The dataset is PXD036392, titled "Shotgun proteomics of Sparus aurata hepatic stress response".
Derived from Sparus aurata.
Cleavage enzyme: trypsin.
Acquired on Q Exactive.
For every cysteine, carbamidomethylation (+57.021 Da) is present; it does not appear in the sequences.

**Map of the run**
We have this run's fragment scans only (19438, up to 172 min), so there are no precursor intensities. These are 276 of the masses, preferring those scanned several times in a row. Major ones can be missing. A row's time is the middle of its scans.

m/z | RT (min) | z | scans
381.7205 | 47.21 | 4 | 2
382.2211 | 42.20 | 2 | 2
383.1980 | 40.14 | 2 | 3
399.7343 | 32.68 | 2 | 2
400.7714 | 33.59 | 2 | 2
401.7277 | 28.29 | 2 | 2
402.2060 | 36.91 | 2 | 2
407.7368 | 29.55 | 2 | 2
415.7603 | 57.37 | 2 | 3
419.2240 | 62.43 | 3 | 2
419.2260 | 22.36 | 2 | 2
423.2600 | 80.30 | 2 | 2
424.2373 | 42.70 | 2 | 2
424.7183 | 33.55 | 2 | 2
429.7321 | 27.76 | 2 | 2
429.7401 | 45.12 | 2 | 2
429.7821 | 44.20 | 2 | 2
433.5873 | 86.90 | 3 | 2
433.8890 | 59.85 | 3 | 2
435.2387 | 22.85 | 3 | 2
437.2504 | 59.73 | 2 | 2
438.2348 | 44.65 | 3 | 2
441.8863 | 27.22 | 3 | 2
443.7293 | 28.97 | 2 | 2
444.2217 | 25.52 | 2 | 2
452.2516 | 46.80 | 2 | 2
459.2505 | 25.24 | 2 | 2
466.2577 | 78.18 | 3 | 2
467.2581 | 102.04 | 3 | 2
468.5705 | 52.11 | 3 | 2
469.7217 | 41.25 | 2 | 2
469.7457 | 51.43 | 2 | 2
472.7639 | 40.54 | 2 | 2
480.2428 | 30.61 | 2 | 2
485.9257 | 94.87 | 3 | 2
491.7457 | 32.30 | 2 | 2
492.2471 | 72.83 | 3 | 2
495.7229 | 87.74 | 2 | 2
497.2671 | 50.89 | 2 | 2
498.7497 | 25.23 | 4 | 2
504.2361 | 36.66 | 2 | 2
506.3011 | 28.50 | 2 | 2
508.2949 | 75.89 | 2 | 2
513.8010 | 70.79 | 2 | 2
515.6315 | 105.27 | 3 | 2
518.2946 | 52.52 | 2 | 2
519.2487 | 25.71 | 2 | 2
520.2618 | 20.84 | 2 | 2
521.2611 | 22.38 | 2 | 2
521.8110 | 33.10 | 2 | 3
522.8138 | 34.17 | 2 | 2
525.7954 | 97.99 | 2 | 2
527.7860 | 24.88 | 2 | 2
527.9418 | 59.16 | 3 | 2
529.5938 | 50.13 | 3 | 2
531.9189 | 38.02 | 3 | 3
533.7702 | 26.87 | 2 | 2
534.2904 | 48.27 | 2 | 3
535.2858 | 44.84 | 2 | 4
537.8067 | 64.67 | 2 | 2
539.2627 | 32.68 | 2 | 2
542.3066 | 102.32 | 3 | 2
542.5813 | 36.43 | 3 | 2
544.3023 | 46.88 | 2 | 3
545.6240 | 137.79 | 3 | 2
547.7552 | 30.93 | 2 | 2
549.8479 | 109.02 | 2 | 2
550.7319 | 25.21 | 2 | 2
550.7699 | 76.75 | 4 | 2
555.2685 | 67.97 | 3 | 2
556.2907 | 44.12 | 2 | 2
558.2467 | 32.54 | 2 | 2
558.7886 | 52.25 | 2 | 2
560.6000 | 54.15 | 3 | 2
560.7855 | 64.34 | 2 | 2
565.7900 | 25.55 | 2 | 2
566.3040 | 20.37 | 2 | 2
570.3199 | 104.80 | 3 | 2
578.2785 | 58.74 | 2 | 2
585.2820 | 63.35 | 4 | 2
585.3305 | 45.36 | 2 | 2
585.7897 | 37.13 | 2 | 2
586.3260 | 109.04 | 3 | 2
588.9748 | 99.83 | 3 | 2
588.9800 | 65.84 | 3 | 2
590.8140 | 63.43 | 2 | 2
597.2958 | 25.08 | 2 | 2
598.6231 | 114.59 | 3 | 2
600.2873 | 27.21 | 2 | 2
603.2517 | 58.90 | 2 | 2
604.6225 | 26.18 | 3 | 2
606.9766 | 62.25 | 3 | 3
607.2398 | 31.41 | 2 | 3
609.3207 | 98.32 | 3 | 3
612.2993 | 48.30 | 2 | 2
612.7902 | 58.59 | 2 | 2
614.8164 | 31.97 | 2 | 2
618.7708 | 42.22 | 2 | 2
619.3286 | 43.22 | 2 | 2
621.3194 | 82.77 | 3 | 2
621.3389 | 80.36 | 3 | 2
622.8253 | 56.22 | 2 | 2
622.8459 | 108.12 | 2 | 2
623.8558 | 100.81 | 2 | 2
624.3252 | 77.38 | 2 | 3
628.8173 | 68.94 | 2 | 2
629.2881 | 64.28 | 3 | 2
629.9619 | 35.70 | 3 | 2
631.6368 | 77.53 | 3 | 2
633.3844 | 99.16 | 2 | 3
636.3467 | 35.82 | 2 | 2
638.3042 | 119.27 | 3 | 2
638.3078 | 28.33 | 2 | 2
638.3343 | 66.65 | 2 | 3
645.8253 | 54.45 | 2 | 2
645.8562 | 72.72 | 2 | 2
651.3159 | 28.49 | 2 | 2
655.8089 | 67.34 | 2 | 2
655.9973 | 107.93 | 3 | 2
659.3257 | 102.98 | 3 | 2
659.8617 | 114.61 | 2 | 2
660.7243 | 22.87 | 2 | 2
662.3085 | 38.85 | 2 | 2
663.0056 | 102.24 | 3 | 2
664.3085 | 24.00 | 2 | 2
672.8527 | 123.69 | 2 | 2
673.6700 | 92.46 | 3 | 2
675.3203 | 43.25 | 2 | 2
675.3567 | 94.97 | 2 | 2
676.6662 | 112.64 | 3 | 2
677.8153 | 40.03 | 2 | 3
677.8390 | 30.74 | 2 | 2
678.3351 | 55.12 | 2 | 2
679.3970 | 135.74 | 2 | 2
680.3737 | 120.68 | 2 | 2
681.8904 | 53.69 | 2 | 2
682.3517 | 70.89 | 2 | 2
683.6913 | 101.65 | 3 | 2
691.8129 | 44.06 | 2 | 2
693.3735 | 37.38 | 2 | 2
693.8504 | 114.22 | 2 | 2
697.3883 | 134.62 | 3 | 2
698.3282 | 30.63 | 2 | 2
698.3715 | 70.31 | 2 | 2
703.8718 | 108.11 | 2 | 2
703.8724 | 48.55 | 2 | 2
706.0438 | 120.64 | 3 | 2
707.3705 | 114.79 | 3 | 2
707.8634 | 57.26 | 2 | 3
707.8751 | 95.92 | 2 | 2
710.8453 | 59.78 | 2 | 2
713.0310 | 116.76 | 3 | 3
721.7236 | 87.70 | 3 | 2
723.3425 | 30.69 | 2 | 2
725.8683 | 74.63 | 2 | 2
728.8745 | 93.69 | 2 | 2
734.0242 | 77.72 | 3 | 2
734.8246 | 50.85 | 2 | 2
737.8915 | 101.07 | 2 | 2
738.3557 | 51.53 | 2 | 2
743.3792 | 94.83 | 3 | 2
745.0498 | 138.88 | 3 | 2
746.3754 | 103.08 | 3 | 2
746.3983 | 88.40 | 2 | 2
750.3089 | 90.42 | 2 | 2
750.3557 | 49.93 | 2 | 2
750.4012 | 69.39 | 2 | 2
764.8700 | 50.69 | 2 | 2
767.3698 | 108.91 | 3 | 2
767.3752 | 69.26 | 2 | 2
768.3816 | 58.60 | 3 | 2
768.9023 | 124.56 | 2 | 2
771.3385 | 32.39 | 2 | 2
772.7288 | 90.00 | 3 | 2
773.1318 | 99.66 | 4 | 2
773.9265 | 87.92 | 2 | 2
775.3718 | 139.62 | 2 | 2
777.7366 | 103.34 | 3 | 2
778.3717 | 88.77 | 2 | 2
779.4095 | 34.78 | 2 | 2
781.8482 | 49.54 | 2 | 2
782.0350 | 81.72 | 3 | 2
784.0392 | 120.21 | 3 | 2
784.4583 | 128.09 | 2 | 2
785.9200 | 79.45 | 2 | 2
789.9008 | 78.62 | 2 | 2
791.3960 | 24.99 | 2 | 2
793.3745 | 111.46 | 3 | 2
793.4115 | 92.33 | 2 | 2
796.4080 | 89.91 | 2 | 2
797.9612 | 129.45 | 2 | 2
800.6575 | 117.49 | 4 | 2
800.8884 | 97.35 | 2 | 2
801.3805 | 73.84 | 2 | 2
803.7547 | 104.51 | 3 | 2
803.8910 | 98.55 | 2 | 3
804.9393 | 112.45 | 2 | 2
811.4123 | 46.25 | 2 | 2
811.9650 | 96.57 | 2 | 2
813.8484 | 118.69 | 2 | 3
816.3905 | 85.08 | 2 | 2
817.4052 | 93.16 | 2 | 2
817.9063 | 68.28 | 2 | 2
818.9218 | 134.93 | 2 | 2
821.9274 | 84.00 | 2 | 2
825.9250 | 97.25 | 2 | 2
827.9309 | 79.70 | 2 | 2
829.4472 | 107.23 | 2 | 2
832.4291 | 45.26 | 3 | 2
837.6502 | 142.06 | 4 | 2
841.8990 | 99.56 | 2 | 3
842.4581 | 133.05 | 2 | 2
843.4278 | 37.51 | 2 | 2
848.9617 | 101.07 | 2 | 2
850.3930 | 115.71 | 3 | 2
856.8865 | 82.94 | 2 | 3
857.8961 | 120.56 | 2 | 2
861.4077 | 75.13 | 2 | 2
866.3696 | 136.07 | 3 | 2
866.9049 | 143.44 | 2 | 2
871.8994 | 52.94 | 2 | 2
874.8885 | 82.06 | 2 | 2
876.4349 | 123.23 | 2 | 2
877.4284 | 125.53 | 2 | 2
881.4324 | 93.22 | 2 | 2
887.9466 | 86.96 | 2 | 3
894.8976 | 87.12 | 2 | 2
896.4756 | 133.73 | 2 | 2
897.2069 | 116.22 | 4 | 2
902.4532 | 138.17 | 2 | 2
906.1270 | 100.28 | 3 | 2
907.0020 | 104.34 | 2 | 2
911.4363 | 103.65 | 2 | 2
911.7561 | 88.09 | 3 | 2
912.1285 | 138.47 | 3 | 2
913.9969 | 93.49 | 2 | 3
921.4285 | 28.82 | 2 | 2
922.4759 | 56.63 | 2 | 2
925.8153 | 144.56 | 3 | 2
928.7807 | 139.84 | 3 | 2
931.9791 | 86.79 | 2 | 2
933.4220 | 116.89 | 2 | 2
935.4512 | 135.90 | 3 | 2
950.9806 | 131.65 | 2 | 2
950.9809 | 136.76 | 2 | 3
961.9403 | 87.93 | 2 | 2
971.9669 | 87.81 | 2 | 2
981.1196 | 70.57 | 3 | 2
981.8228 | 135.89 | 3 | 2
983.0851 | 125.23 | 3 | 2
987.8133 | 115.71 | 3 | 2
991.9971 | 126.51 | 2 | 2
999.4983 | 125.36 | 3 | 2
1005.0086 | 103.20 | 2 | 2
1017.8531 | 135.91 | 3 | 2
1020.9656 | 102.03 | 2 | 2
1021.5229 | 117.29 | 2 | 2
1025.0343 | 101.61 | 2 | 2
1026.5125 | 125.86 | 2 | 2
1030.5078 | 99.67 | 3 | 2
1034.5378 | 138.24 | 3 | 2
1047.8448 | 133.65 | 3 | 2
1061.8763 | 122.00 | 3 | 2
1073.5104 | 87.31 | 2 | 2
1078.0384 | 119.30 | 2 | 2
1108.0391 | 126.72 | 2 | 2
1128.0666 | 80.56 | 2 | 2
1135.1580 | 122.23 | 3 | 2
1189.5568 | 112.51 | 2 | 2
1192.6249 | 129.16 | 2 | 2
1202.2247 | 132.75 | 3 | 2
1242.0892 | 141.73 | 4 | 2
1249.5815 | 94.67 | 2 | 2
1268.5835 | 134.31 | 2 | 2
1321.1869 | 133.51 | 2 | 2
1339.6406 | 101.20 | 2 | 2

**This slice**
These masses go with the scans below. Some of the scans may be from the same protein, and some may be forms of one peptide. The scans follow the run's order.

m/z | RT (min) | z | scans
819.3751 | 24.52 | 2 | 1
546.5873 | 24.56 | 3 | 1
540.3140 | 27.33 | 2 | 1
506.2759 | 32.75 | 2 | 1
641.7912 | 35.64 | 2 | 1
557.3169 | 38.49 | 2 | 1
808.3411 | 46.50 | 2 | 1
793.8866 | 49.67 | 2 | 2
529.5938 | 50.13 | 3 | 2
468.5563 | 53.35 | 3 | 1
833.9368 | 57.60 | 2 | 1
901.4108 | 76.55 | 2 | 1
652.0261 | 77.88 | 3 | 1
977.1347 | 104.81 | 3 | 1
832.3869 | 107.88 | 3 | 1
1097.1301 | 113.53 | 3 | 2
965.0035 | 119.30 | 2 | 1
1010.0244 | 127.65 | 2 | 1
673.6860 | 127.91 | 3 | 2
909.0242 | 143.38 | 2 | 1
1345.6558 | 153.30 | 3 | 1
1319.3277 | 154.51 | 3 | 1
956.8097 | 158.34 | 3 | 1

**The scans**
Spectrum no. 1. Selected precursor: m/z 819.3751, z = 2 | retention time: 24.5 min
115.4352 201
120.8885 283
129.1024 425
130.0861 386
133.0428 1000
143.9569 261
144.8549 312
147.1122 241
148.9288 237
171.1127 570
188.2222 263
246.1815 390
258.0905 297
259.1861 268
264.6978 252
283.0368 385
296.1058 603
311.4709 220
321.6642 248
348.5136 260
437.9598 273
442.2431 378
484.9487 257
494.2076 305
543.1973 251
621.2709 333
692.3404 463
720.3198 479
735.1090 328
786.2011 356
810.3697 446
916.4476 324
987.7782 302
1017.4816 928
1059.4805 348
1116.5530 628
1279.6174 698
Peaks accounted for: 147.1122 (y1+ +K), 246.1815 (y2+ +V), 692.3404 (y6+), 916.4476 (y8+ +SH), 1017.4816 (y9+ +T), 1116.5530 (y10+ +V), 1279.6174 (y11+ +Y), 720.3198 (y12++ +C), 621.2709 (b5+), 129.1024 (y1-H2O+), 130.0861 (y1-NH3+), 171.1127 (a2+), 810.3697 (prec-H2O++), 258.0905 (int(PC)), 133.0428 (imm(C(cam)))
Ranking: {"TPCYVTSHSETEVK": 0.99}

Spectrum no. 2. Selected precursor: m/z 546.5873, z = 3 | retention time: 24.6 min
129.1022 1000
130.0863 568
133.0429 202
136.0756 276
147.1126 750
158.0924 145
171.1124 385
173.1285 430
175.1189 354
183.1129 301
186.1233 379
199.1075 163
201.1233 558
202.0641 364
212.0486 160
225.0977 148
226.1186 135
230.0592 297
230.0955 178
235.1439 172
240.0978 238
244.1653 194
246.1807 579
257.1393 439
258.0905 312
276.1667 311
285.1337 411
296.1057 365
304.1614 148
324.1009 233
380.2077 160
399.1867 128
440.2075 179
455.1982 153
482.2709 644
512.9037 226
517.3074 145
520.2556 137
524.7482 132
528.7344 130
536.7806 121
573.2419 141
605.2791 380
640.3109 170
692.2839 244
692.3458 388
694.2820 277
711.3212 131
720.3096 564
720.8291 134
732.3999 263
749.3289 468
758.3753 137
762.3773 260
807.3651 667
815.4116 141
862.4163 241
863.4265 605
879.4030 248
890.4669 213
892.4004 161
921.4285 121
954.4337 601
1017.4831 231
Same neutral mass as scan 1, at another charge and at about the same time. Shared peaks include scan 1's y1+, y2+, y6+ and y9+.
Peaks accounted for: 147.1126 (y1+ +K), 246.1807 (y2+ +V), 692.3458 (y6+), 1017.4831 (y9+ +TSH), 640.3109 (y11++ +YV), 512.9037 (y13+++ +PC), 199.1075 (b2+ +TP), 129.1022 (y1-H2O+), 130.0863 (y1-NH3+), 711.3212 (y12-H2O++), 171.1124 (a2+), 133.0429 (imm(C(cam))), 136.0756 (imm(Y))
Ranking: {"TPCYVTSHSETEVK": 0.90}

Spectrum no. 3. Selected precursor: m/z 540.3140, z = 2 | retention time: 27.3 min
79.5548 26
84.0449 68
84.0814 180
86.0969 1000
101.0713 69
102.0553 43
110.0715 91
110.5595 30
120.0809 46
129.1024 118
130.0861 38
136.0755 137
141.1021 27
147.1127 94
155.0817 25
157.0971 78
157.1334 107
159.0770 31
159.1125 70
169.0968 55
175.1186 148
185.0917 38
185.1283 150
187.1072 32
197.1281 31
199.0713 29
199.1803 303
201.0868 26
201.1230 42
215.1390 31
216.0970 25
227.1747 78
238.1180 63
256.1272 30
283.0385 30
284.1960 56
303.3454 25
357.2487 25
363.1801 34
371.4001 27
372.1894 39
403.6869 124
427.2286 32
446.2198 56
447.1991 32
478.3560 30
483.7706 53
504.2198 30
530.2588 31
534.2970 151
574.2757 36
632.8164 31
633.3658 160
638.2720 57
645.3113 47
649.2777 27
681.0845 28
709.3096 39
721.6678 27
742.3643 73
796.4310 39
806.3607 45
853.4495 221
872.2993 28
Peaks accounted for: 175.1186 (y1+ +R), 534.2970 (y5+), 796.4310 (y7+ +YV), 853.4495 (y8+ +G), 427.2286 (y8++), 483.7706 (y9++ +L), 227.1747 (b2+ +IL), 284.1960 (b3+ +G), 199.1803 (a2+), 159.1125 (int(VS-CO)), 169.0968 (int(VS-H2O)), 187.1072 (int(VS)), 84.0814 (imm(K-NH3)), 86.0969 (imm(L/I)), 136.0755 (imm(Y))
Ranking: {"ILGYVSSGKR": 0.99}

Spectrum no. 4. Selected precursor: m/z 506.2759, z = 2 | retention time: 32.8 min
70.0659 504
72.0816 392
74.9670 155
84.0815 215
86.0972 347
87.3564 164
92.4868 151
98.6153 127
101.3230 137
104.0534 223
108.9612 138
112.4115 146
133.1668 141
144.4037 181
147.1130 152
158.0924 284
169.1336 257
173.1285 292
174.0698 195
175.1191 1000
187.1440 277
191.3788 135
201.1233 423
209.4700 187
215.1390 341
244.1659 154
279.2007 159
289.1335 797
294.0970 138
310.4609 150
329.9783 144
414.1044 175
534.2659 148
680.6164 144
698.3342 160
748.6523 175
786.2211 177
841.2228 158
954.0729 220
Peaks accounted for: no assignments
Ranking: unassigned

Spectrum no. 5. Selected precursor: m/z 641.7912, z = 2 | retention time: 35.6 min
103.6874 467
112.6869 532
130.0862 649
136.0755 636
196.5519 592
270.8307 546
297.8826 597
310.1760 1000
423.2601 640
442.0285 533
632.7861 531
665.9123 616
Peaks accounted for: 310.1760 (y2+ +YK), 423.2601 (y3+ +I), 130.0862 (y1-NH3+), 632.7861 (prec-H2O++), 136.0755 (imm(Y))
Ranking: {"QADDSDEVIYK": 0.50, "another sequence or form": 0.50}

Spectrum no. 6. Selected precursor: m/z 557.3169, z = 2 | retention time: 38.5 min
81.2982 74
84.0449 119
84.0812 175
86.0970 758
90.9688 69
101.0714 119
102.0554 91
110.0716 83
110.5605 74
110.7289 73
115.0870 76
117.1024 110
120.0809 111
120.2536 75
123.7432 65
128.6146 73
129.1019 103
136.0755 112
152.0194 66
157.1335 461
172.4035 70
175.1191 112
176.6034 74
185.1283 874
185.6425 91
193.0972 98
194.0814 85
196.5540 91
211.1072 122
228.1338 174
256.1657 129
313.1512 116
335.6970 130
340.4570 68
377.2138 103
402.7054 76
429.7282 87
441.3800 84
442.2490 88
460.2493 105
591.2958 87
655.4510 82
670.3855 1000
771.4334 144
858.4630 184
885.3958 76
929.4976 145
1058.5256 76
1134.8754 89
Peaks accounted for: 175.1191 (y1+ +R), 460.2493 (y4+ +SPT), 670.3855 (y6+ +PL), 335.6970 (y6++), 771.4334 (y7+ +T), 858.4630 (y8+ +S), 929.4976 (y9+ +A), 185.1283 (b2+ +LA), 256.1657 (b3+ +A), 377.2138 (y7-H2O++), 157.1335 (a2+), 86.0970 (imm(L/I))
Ranking: {"LAASTPLSPTR": 0.99}

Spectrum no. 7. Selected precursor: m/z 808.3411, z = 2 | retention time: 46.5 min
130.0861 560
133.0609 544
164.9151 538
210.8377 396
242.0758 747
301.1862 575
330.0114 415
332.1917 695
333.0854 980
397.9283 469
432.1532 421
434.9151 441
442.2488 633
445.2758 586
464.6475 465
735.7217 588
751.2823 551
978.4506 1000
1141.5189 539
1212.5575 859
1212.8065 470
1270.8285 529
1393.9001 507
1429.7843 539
Peaks accounted for: 301.1862 (y3+ +GPK), 978.4506 (y9+), 1141.5189 (y10+ +Y), 1212.5575 (y11+ +A), 333.0854 (b3+ +DCG), 130.0861 (y1-NH3+)
Ranking: {"DCGAAYTESCSIGPK": 0.90}

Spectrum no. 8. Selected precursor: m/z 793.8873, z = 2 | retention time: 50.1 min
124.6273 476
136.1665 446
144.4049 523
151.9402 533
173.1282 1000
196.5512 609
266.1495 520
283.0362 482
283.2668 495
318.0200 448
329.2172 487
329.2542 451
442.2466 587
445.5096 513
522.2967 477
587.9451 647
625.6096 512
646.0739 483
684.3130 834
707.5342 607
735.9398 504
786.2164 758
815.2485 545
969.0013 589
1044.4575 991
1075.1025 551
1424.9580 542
Peaks accounted for: 684.3130 (y6+), 1044.4575 (y9+ +CIS), 173.1282 (a2+)
Ranking: {"TVGATLCISPHGDMK": 0.60, "another sequence or form": 0.40}

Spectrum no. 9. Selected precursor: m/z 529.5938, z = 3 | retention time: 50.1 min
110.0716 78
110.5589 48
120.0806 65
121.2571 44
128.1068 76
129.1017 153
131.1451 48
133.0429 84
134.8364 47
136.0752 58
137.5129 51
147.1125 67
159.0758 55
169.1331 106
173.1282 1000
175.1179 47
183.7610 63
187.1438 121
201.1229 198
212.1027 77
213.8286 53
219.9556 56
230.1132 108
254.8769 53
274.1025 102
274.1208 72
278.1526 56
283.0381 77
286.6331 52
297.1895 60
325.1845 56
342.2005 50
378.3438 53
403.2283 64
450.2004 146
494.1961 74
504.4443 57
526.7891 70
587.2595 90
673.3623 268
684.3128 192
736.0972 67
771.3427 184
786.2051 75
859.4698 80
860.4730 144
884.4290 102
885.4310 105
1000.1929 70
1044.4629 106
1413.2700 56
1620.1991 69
Peaks accounted for: 147.1125 (y1+ +K), 278.1526 (y2+ +M), 450.2004 (y4+ +GD), 587.2595 (y5+ +H), 684.3128 (y6+ +P), 771.3427 (y7+ +S), 884.4290 (y8+ +I), 1044.4629 (y9+ +C), 201.1229 (b2+ +TV), 129.1017 (y1-H2O+), 173.1282 (a2+), 212.1027 (int(GAT-H2O)), 230.1132 (int(GAT)), 274.1208 (int(LC)), 110.0716 (imm(H)), 133.0429 (imm(C(cam))), 885.4310 (y8+ isotope)
Ranking: {"TVGATLCISPHGDMK": 0.99}

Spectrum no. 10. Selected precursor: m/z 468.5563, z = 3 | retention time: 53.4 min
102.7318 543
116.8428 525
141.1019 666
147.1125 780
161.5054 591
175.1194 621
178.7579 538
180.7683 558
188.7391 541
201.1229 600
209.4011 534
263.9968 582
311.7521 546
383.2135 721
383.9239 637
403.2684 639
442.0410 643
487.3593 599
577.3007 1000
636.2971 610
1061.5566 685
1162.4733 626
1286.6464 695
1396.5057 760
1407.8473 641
Peaks accounted for: no assignments
Ranking: no peptide assigned

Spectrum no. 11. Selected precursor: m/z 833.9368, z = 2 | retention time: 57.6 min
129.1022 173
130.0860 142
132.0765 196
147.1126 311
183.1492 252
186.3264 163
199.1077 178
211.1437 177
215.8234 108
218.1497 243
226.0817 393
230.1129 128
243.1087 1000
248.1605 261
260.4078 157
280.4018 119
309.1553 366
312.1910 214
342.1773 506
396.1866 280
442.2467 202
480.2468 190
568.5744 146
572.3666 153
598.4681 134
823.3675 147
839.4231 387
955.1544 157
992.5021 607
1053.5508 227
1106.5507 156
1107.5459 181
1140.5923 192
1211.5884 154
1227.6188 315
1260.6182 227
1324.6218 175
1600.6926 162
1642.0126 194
Peaks accounted for: 147.1126 (y1+ +K), 248.1605 (y2+ +T), 839.4231 (y7+), 1053.5508 (y9+ +TL), 1140.5923 (y10+ +S), 1227.6188 (y11+ +S), 211.1437 (b2+ +LP), 312.1910 (b3+ +T), 129.1022 (y1-H2O+), 130.0860 (y1-NH3+), 183.1492 (a2+), 342.1773 (int(NNI))
Ranking: {"LPTQSSTLYSNNITK": 0.99}

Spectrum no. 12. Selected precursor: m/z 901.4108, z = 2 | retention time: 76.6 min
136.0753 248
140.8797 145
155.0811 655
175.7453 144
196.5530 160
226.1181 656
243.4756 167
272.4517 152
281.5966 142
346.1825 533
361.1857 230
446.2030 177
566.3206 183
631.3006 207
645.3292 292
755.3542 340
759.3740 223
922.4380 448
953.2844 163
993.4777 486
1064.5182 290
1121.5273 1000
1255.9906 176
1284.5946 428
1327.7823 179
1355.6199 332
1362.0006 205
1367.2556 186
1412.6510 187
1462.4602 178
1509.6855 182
Peaks accounted for: 1121.5273 (y10+), 1284.5946 (y11+ +Y), 1355.6199 (y12+ +A), 1412.6510 (y13+ +G), 1509.6855 (y14+ +P), 755.3542 (y14++), 645.3292 (y6-H2O+), 759.3740 (y7-H2O+), 226.1181 (int(PGA)), 136.0753 (imm(Y))
Ranking: {"YEPGAYMNVNTNATTR": 0.90}

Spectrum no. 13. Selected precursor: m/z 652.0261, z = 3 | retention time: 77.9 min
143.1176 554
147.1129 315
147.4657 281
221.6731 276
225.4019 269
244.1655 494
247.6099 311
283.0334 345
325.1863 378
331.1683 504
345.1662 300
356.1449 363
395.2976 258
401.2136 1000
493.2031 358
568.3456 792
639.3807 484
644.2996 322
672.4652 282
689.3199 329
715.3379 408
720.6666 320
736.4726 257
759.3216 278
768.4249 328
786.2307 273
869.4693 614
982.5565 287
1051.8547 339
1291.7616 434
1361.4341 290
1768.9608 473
Peaks accounted for: 147.1129 (y1+ +K), 244.1655 (y2+ +P), 568.3456 (y5+ +PLN), 639.3807 (y6+ +A), 768.4249 (y7+ +E), 869.4693 (y8+ +T), 982.5565 (y9+ +L), 1291.7616 (y12+ +PVL), 143.1176 (a2+), 325.1863 (int(PLN)), 356.1449 (int(PEE)), 493.2031 (int(PEEH))
Ranking: {"VAPEEHPVLLTEAPLNPK": 0.90}

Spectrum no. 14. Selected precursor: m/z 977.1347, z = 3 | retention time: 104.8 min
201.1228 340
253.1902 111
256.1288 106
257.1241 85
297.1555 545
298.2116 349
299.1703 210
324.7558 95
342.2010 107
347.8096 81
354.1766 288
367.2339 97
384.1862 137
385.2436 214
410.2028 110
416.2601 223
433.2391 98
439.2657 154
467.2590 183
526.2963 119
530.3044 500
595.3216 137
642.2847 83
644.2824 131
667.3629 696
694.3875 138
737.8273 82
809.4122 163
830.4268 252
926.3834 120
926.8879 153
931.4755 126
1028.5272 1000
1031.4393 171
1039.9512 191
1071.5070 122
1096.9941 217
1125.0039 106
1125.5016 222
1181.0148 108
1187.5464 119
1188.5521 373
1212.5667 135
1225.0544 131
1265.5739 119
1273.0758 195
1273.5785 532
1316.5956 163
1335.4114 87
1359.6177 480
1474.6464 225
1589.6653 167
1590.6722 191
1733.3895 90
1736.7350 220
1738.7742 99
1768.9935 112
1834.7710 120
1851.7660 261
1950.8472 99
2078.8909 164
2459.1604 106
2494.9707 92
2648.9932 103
Peaks accounted for: 416.2601 (y3+ +QIR), 530.3044 (y4+ +N), 667.3629 (y5+ +H), 830.4268 (y6+ +Y), 931.4755 (y7+ +T), 1028.5272 (y8+ +P), 1188.5521 (y9+ +C), 1359.6177 (y11+ +GN), 1474.6464 (y12+ +D), 737.8273 (y12++), 1589.6653 (y13+ +D), 1736.7350 (y14+ +F), 1851.7660 (y15+ +D), 926.3834 (y15++), 1950.8472 (y16+ +V), 2078.8909 (y17+ +Q), 1039.9512 (y17++), 1125.0039 (y19++ +GI), 1273.0758 (y22++ +PAQ), 1316.5956 (y23++ +S), 298.2116 (b3+ +ALL), 385.2436 (b4+ +S), 1031.4393 (y17-NH3++), 367.2339 (b4-H2O+), 201.1228 (int(LS)), 256.1288 (int(SPA)), 257.1241 (int(AQG)), 297.1555 (int(PAQ)), 299.1703 (int(QGI)), 354.1766 (int(PAQG)), 384.1862 (int(SPAQ)), 467.2590 (int(PAQGI)), 595.3216 (int(PAQGIQ)), 926.8879 (y15++ isotope), 1125.5016 (y19++ isotope), 1273.5785 (y22++ isotope), 1590.6722 (y13+ isotope)
Ranking: {"ALLSPAQGIQVDFDDGNCPTYHNQIR": 0.99}

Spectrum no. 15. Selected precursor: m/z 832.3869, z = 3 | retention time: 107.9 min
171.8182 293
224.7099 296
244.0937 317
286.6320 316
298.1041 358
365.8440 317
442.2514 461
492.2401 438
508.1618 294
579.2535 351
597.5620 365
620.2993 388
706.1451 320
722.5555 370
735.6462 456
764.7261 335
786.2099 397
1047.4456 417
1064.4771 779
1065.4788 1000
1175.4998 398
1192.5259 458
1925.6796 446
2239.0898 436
Peaks accounted for: 492.2401 (y4+), 620.2993 (y5+ +Q), 1064.4771 (y9+), 1192.5259 (y10+ +Q), 244.0937 (b3+ +GDA), 1047.4456 (y9-NH3+), 1175.4998 (y10-NH3+), 1065.4788 (y9+ isotope)
Ranking: {"GDAQAYVELNELQGNSWQETSR": 0.60, "another sequence or form": 0.40}

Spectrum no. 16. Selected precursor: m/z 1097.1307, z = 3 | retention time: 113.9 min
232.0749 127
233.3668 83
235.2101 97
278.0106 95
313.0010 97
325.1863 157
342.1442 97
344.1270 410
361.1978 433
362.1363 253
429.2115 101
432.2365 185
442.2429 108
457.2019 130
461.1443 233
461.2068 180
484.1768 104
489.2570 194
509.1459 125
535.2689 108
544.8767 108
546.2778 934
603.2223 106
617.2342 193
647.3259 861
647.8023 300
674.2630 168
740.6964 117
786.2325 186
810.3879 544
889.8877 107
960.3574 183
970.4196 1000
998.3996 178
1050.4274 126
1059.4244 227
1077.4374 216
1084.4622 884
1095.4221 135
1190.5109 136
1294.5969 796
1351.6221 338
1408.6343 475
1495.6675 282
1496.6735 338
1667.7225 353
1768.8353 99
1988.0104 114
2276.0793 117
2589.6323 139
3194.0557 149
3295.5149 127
Peaks accounted for: 361.1978 (y2+ +WR), 432.2365 (y3+ +A), 489.2570 (y4+ +G), 546.2778 (y5+ +G), 647.3259 (y6+ +T), 810.3879 (y7+ +Y), 970.4196 (y8+ +C), 1084.4622 (y9+ +N), 1294.5969 (y11+ +PL), 647.8023 (y11++), 1351.6221 (y12+ +G), 1408.6343 (y13+ +G), 1495.6675 (y14+ +S), 1667.7225 (y16+ +GD), 1050.4274 (y20++), 362.1363 (b3+ +ETM), 461.2068 (b4+ +V), 1077.4374 (b11+), 1190.5109 (b12+ +I), 889.8877 (y17-NH3++), 998.3996 (y19-NH3++), 344.1270 (b3-H2O+), 603.2223 (b5-H2O+), 674.2630 (b6-H2O+), 960.3574 (b10-H2O+), 1059.4244 (b11-H2O+), 232.0749 (int(CA)), 325.1863 (int(PLN)), 461.1443 (int(CQGD)), 1496.6735 (y14+ isotope)
Ranking: {"ETMVCAGGDGVISGCQGDSGGPLNCYTGGAWR": 0.75, "another sequence or form": 0.25}

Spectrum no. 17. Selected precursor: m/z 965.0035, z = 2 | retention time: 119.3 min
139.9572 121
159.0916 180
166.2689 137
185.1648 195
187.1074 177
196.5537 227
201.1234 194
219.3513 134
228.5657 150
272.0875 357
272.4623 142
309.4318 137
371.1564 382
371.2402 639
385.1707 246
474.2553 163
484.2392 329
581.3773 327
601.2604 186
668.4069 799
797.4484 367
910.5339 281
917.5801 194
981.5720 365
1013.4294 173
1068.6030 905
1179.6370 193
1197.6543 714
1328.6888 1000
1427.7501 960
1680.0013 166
Peaks accounted for: 371.2402 (y3+ +PVR), 581.3773 (y5+ +PI), 668.4069 (y6+ +S), 797.4484 (y7+ +E), 910.5339 (y8+ +L), 981.5720 (y9+ +A), 1068.6030 (y10+ +S), 1197.6543 (y11+ +E), 1328.6888 (y12+ +M), 1427.7501 (y13+ +V), 201.1234 (b2+ +LS), 1179.6370 (y11-H2O+), 385.1707 (b4-H2O+), 484.2392 (b5-H2O+), 187.1074 (int(SV))
Ranking: {"LSDSVVMESALESPIPVR": 0.99}

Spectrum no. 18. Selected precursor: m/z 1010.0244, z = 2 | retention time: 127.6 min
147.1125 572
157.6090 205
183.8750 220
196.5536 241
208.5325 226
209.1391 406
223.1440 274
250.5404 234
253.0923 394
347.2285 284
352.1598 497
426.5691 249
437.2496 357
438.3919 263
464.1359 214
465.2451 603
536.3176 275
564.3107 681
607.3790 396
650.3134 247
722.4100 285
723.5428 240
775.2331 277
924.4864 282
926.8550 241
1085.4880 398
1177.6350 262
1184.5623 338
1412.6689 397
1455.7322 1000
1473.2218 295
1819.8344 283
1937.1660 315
Peaks accounted for: 147.1125 (y1+ +K), 347.2285 (y3+ +TV), 607.3790 (y5+ +FL), 722.4100 (y6+ +D), 1177.6350 (y10+), 1455.7322 (y12+ +YD), 465.2451 (b4+), 564.3107 (b5+ +V), 1085.4880 (b9+), 1184.5623 (b10+ +V), 1412.6689 (b12+ +ID), 437.2496 (a4+), 536.3176 (a5+), 253.0923 (int(DH)), 352.1598 (int(VDH))
Ranking: {"LVDHVYDDQVIDFLTVK": 0.99}

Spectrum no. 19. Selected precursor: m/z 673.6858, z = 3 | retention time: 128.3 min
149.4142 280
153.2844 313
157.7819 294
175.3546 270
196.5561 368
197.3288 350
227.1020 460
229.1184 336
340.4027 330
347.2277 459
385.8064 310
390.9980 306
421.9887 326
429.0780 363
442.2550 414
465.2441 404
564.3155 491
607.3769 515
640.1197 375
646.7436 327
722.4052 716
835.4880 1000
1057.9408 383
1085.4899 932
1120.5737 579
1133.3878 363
The same neutral mass as scan 18, in a different charge state. Shared peaks include that scan's b4+, b5+, b9+, y3+, y5+ and y6+.
Peaks accounted for: 347.2277 (y3+ +TVK), 607.3769 (y5+ +FL), 722.4052 (y6+ +D), 835.4880 (y7+ +I), 465.2441 (b4+), 564.3155 (b5+ +V), 1085.4899 (b9+), 229.1184 (int(ID))
Ranking: {"LVDHVYDDQVIDFLTVK": 0.90}

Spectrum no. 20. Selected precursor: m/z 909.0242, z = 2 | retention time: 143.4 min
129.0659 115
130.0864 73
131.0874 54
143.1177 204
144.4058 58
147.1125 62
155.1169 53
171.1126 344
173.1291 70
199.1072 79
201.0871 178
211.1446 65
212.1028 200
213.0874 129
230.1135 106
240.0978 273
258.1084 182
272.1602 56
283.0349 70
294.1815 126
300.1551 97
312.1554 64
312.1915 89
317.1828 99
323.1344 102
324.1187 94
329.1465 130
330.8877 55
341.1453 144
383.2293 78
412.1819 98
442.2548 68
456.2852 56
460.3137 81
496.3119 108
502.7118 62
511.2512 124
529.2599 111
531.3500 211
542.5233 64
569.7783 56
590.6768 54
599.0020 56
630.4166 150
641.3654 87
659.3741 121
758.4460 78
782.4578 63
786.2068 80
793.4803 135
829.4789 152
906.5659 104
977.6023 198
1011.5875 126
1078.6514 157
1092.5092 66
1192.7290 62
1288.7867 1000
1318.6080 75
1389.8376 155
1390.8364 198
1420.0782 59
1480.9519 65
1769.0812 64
Peaks accounted for: 147.1125 (y1+ +K), 460.3137 (y4+ +SLI), 531.3500 (y5+ +A), 630.4166 (y6+ +V), 793.4803 (y7+ +Y), 906.5659 (y8+ +L), 977.6023 (y9+ +A), 1078.6514 (y10+ +T), 1288.7867 (y12+ +PL), 1389.8376 (y13+ +T), 171.1126 (b2+ +VA), 300.1551 (b3+ +E), 529.2599 (b5+ +QT), 130.0864 (y1-NH3+), 511.2512 (b5-H2O+), 143.1177 (a2+), 272.1602 (a3+), 199.1072 (int(TP)), 201.0871 (int(AE)), 211.1446 (int(PL)), 212.1028 (int(QT-H2O)), 230.1135 (int(QT)), 240.0978 (int(EQ-H2O)), 258.1084 (int(EQ)), 294.1815 (int(TPL-H2O)), 312.1915 (int(TPL)), 329.1465 (int(AEQ)), 383.2293 (int(PLTA)), 496.3119 (int(PLTAL)), 659.3741 (int(PLTALY)), 1390.8364 (y13+ isotope)
Ranking: {"VAEQTPLTALYVASLIK": 0.99}

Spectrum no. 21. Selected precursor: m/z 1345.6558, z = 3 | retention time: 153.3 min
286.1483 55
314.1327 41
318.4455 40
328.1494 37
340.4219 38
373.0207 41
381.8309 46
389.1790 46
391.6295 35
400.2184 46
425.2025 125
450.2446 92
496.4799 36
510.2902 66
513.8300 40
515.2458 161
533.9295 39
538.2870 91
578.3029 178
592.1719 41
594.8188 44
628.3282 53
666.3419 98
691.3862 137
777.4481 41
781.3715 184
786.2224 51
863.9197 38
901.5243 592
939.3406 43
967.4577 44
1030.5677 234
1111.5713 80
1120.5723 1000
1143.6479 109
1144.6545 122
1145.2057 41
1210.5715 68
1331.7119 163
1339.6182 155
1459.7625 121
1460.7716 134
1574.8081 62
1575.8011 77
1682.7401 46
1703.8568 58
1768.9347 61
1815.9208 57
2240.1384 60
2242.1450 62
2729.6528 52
Peaks accounted for: 450.2446 (y3+ +FQR), 578.3029 (y4+ +Q), 691.3862 (y5+ +I), 901.5243 (y7+ +PI), 1030.5677 (y8+ +E), 1143.6479 (y9+ +L), 1331.7119 (y11+ +GM), 1459.7625 (y12+ +Q), 1574.8081 (y13+ +D), 2240.1384 (y19+), 1120.5723 (y19++), 515.2458 (b5+), 628.3282 (b6+ +I), 1682.7401 (b15+), 286.1483 (y2-NH3+), 1111.5713 (y19-H2O++), 328.1494 (int(PTE)), 400.2184 (int(LTNA)), 425.2025 (int(PPTE)), 538.2870 (int(PPTEI)), 666.3419 (int(PPTEIQ)), 1144.6545 (y9+ isotope), 1460.7716 (y12+ isotope), 1575.8011 (y13+ isotope)
Ranking: {"DLTNAISDFMDCSIVIPPTEIQDQGMLEPIIQFQR": 0.90}

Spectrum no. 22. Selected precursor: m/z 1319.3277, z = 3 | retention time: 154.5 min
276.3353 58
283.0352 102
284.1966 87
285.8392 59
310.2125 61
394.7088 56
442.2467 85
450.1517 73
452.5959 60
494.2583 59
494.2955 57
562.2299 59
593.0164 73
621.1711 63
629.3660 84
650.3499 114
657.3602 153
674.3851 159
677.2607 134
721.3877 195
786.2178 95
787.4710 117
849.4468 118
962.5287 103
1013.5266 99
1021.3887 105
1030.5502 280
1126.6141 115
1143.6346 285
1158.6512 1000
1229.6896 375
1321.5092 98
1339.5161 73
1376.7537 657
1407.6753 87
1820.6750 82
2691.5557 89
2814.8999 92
Peaks accounted for: 494.2583 (y4+), 650.3499 (y6+ +GV), 721.3877 (y7+ +A), 849.4468 (y8+ +Q), 962.5287 (y9+ +I), 1158.6512 (y11+ +PV), 1229.6896 (y12+ +A), 1376.7537 (y13+ +F), 284.1966 (b3+ +AVI), 674.3851 (b6+ +YNL), 787.4710 (b7+ +L), 1030.5502 (b9+ +DQ), 1143.6346 (b10+ +I), 657.3602 (b6-NH3+), 1013.5266 (b9-NH3+), 1126.6141 (b10-NH3+), 310.2125 (int(PVI)), 562.2299 (int(PDMFA)), 677.2607 (int(PDMFAD))
Ranking: {"AVIYNLLDQIPDMFADTNESETVFAPVIQAGVEAFK": 0.90}

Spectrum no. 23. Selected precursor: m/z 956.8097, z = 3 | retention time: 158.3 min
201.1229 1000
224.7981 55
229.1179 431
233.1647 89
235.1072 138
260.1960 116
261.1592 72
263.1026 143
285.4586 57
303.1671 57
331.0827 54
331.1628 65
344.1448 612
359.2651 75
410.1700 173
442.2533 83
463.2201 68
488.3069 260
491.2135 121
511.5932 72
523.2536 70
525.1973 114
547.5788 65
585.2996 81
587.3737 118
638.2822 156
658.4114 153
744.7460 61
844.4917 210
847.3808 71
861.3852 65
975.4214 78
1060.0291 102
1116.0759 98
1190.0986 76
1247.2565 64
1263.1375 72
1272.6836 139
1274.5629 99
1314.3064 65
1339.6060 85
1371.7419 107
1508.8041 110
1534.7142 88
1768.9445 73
Peaks accounted for: 260.1960 (y2+ +LK), 359.2651 (y3+ +V), 488.3069 (y4+ +E), 587.3737 (y5+ +V), 658.4114 (y6+ +A), 844.4917 (y7+ +W), 1272.6836 (y11+), 1371.7419 (y12+ +V), 1508.8041 (y13+ +H), 1116.0759 (y19++), 1263.1375 (y21++ +FF), 229.1179 (b2+ +DI), 344.1448 (b3+ +D), 491.2135 (b4+ +F), 638.2822 (b5+ +F), 201.1229 (a2+), 463.2201 (a4+), 233.1647 (int(FI-CO)), 235.1072 (int(DF-CO)), 261.1592 (int(FI)), 263.1026 (int(DF)), 410.1700 (int(DFF)), 523.2536 (int(IDFF))
Ranking: {"DIDFFIAEFFDHVEEAVWAVEVLK": 0.99}

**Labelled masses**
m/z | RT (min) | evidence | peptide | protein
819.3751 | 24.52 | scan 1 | TPCYVTSHSETEVK | a variant or close relative of Betaine--homocysteine S-methyltransferase 1-like (A0A671UZA2)
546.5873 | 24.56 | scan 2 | TPCYVTSHSETEVK | a variant or close relative of Betaine--homocysteine S-methyltransferase 1-like (A0A671UZA2)
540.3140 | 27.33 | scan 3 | ILGYVSSGKR | ALDH2
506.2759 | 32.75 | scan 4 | no label | -
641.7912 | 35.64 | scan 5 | QADDSDEVIYK (uncertain) | LMNB2, if the peptide is right
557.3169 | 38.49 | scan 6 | LAASTPLSPTR | LMNB2
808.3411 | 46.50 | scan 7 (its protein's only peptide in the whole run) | DCGAAYTESCSIGPK | TEX264 (rests on one peptide)
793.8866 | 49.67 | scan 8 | TVGATLCISPHGDMK (uncertain) | Betaine--homocysteine S-methyltransferase 1-like (A0A671UZA2), if the peptide is right
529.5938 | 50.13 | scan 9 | TVGATLCISPHGDMK | Betaine--homocysteine S-methyltransferase 1-like (A0A671UZA2)
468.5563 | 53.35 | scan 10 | no label | -
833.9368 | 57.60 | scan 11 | LPTQSSTLYSNNITK | NNT
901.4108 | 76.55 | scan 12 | YEPGAYMNVNTNATTR | SLC4A1
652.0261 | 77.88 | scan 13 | VAPEEHPVLLTEAPLNPK | actb2
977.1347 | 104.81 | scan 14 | ALLSPAQGIQVDFDDGNCPTYHNQIR | ugl
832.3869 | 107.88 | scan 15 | GDAQAYVELNELQGNSWQETSR (uncertain) | SLC4A1, if the peptide is right
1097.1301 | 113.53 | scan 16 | ETMVCAGGDGVISGCQGDSGGPLNCYTGGAWR (uncertain) | -
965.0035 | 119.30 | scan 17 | LSDSVVMESALESPIPVR | SLC4A1
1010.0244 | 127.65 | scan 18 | LVDHVYDDQVIDFLTVK | RPN1
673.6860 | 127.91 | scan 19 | LVDHVYDDQVIDFLTVK | RPN1
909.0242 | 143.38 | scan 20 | VAEQTPLTALYVASLIK | ALDH2
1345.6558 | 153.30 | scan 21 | DLTNAISDFMDCSIVIPPTEIQDQGMLEPIIQFQR | SLC4A1
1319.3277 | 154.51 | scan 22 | AVIYNLLDQIPDMFADTNESETVFAPVIQAGVEAFK | SEC24D
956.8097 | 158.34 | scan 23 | DIDFFIAEFFDHVEEAVWAVEVLK | Betaine--homocysteine S-methyltransferase 1-like (A0A671UZA2)

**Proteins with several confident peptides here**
- Scans 1, 2, 9 and 23: 3 peptides of Betaine--homocysteine S-methyltransferase 1-like (LOC115582329, A0A671UZA2) or of its close relatives. Scan 8 may belong here too.
- Scans 3 and 20: 2 peptides of aldehyde dehydrogenase (NAD(+)) (ALDH2, A0A671XID6). These scans cover residues 214-230 and 374-383 of its 521 residues.
- Scans 12, 17 and 21: 3 peptides of Anion exchange protein (SLC4A1, A0A671YQ03). These scans cover residues 56-71, 229-246 and 289-323 of its 915 residues. Scan 15 may belong here too.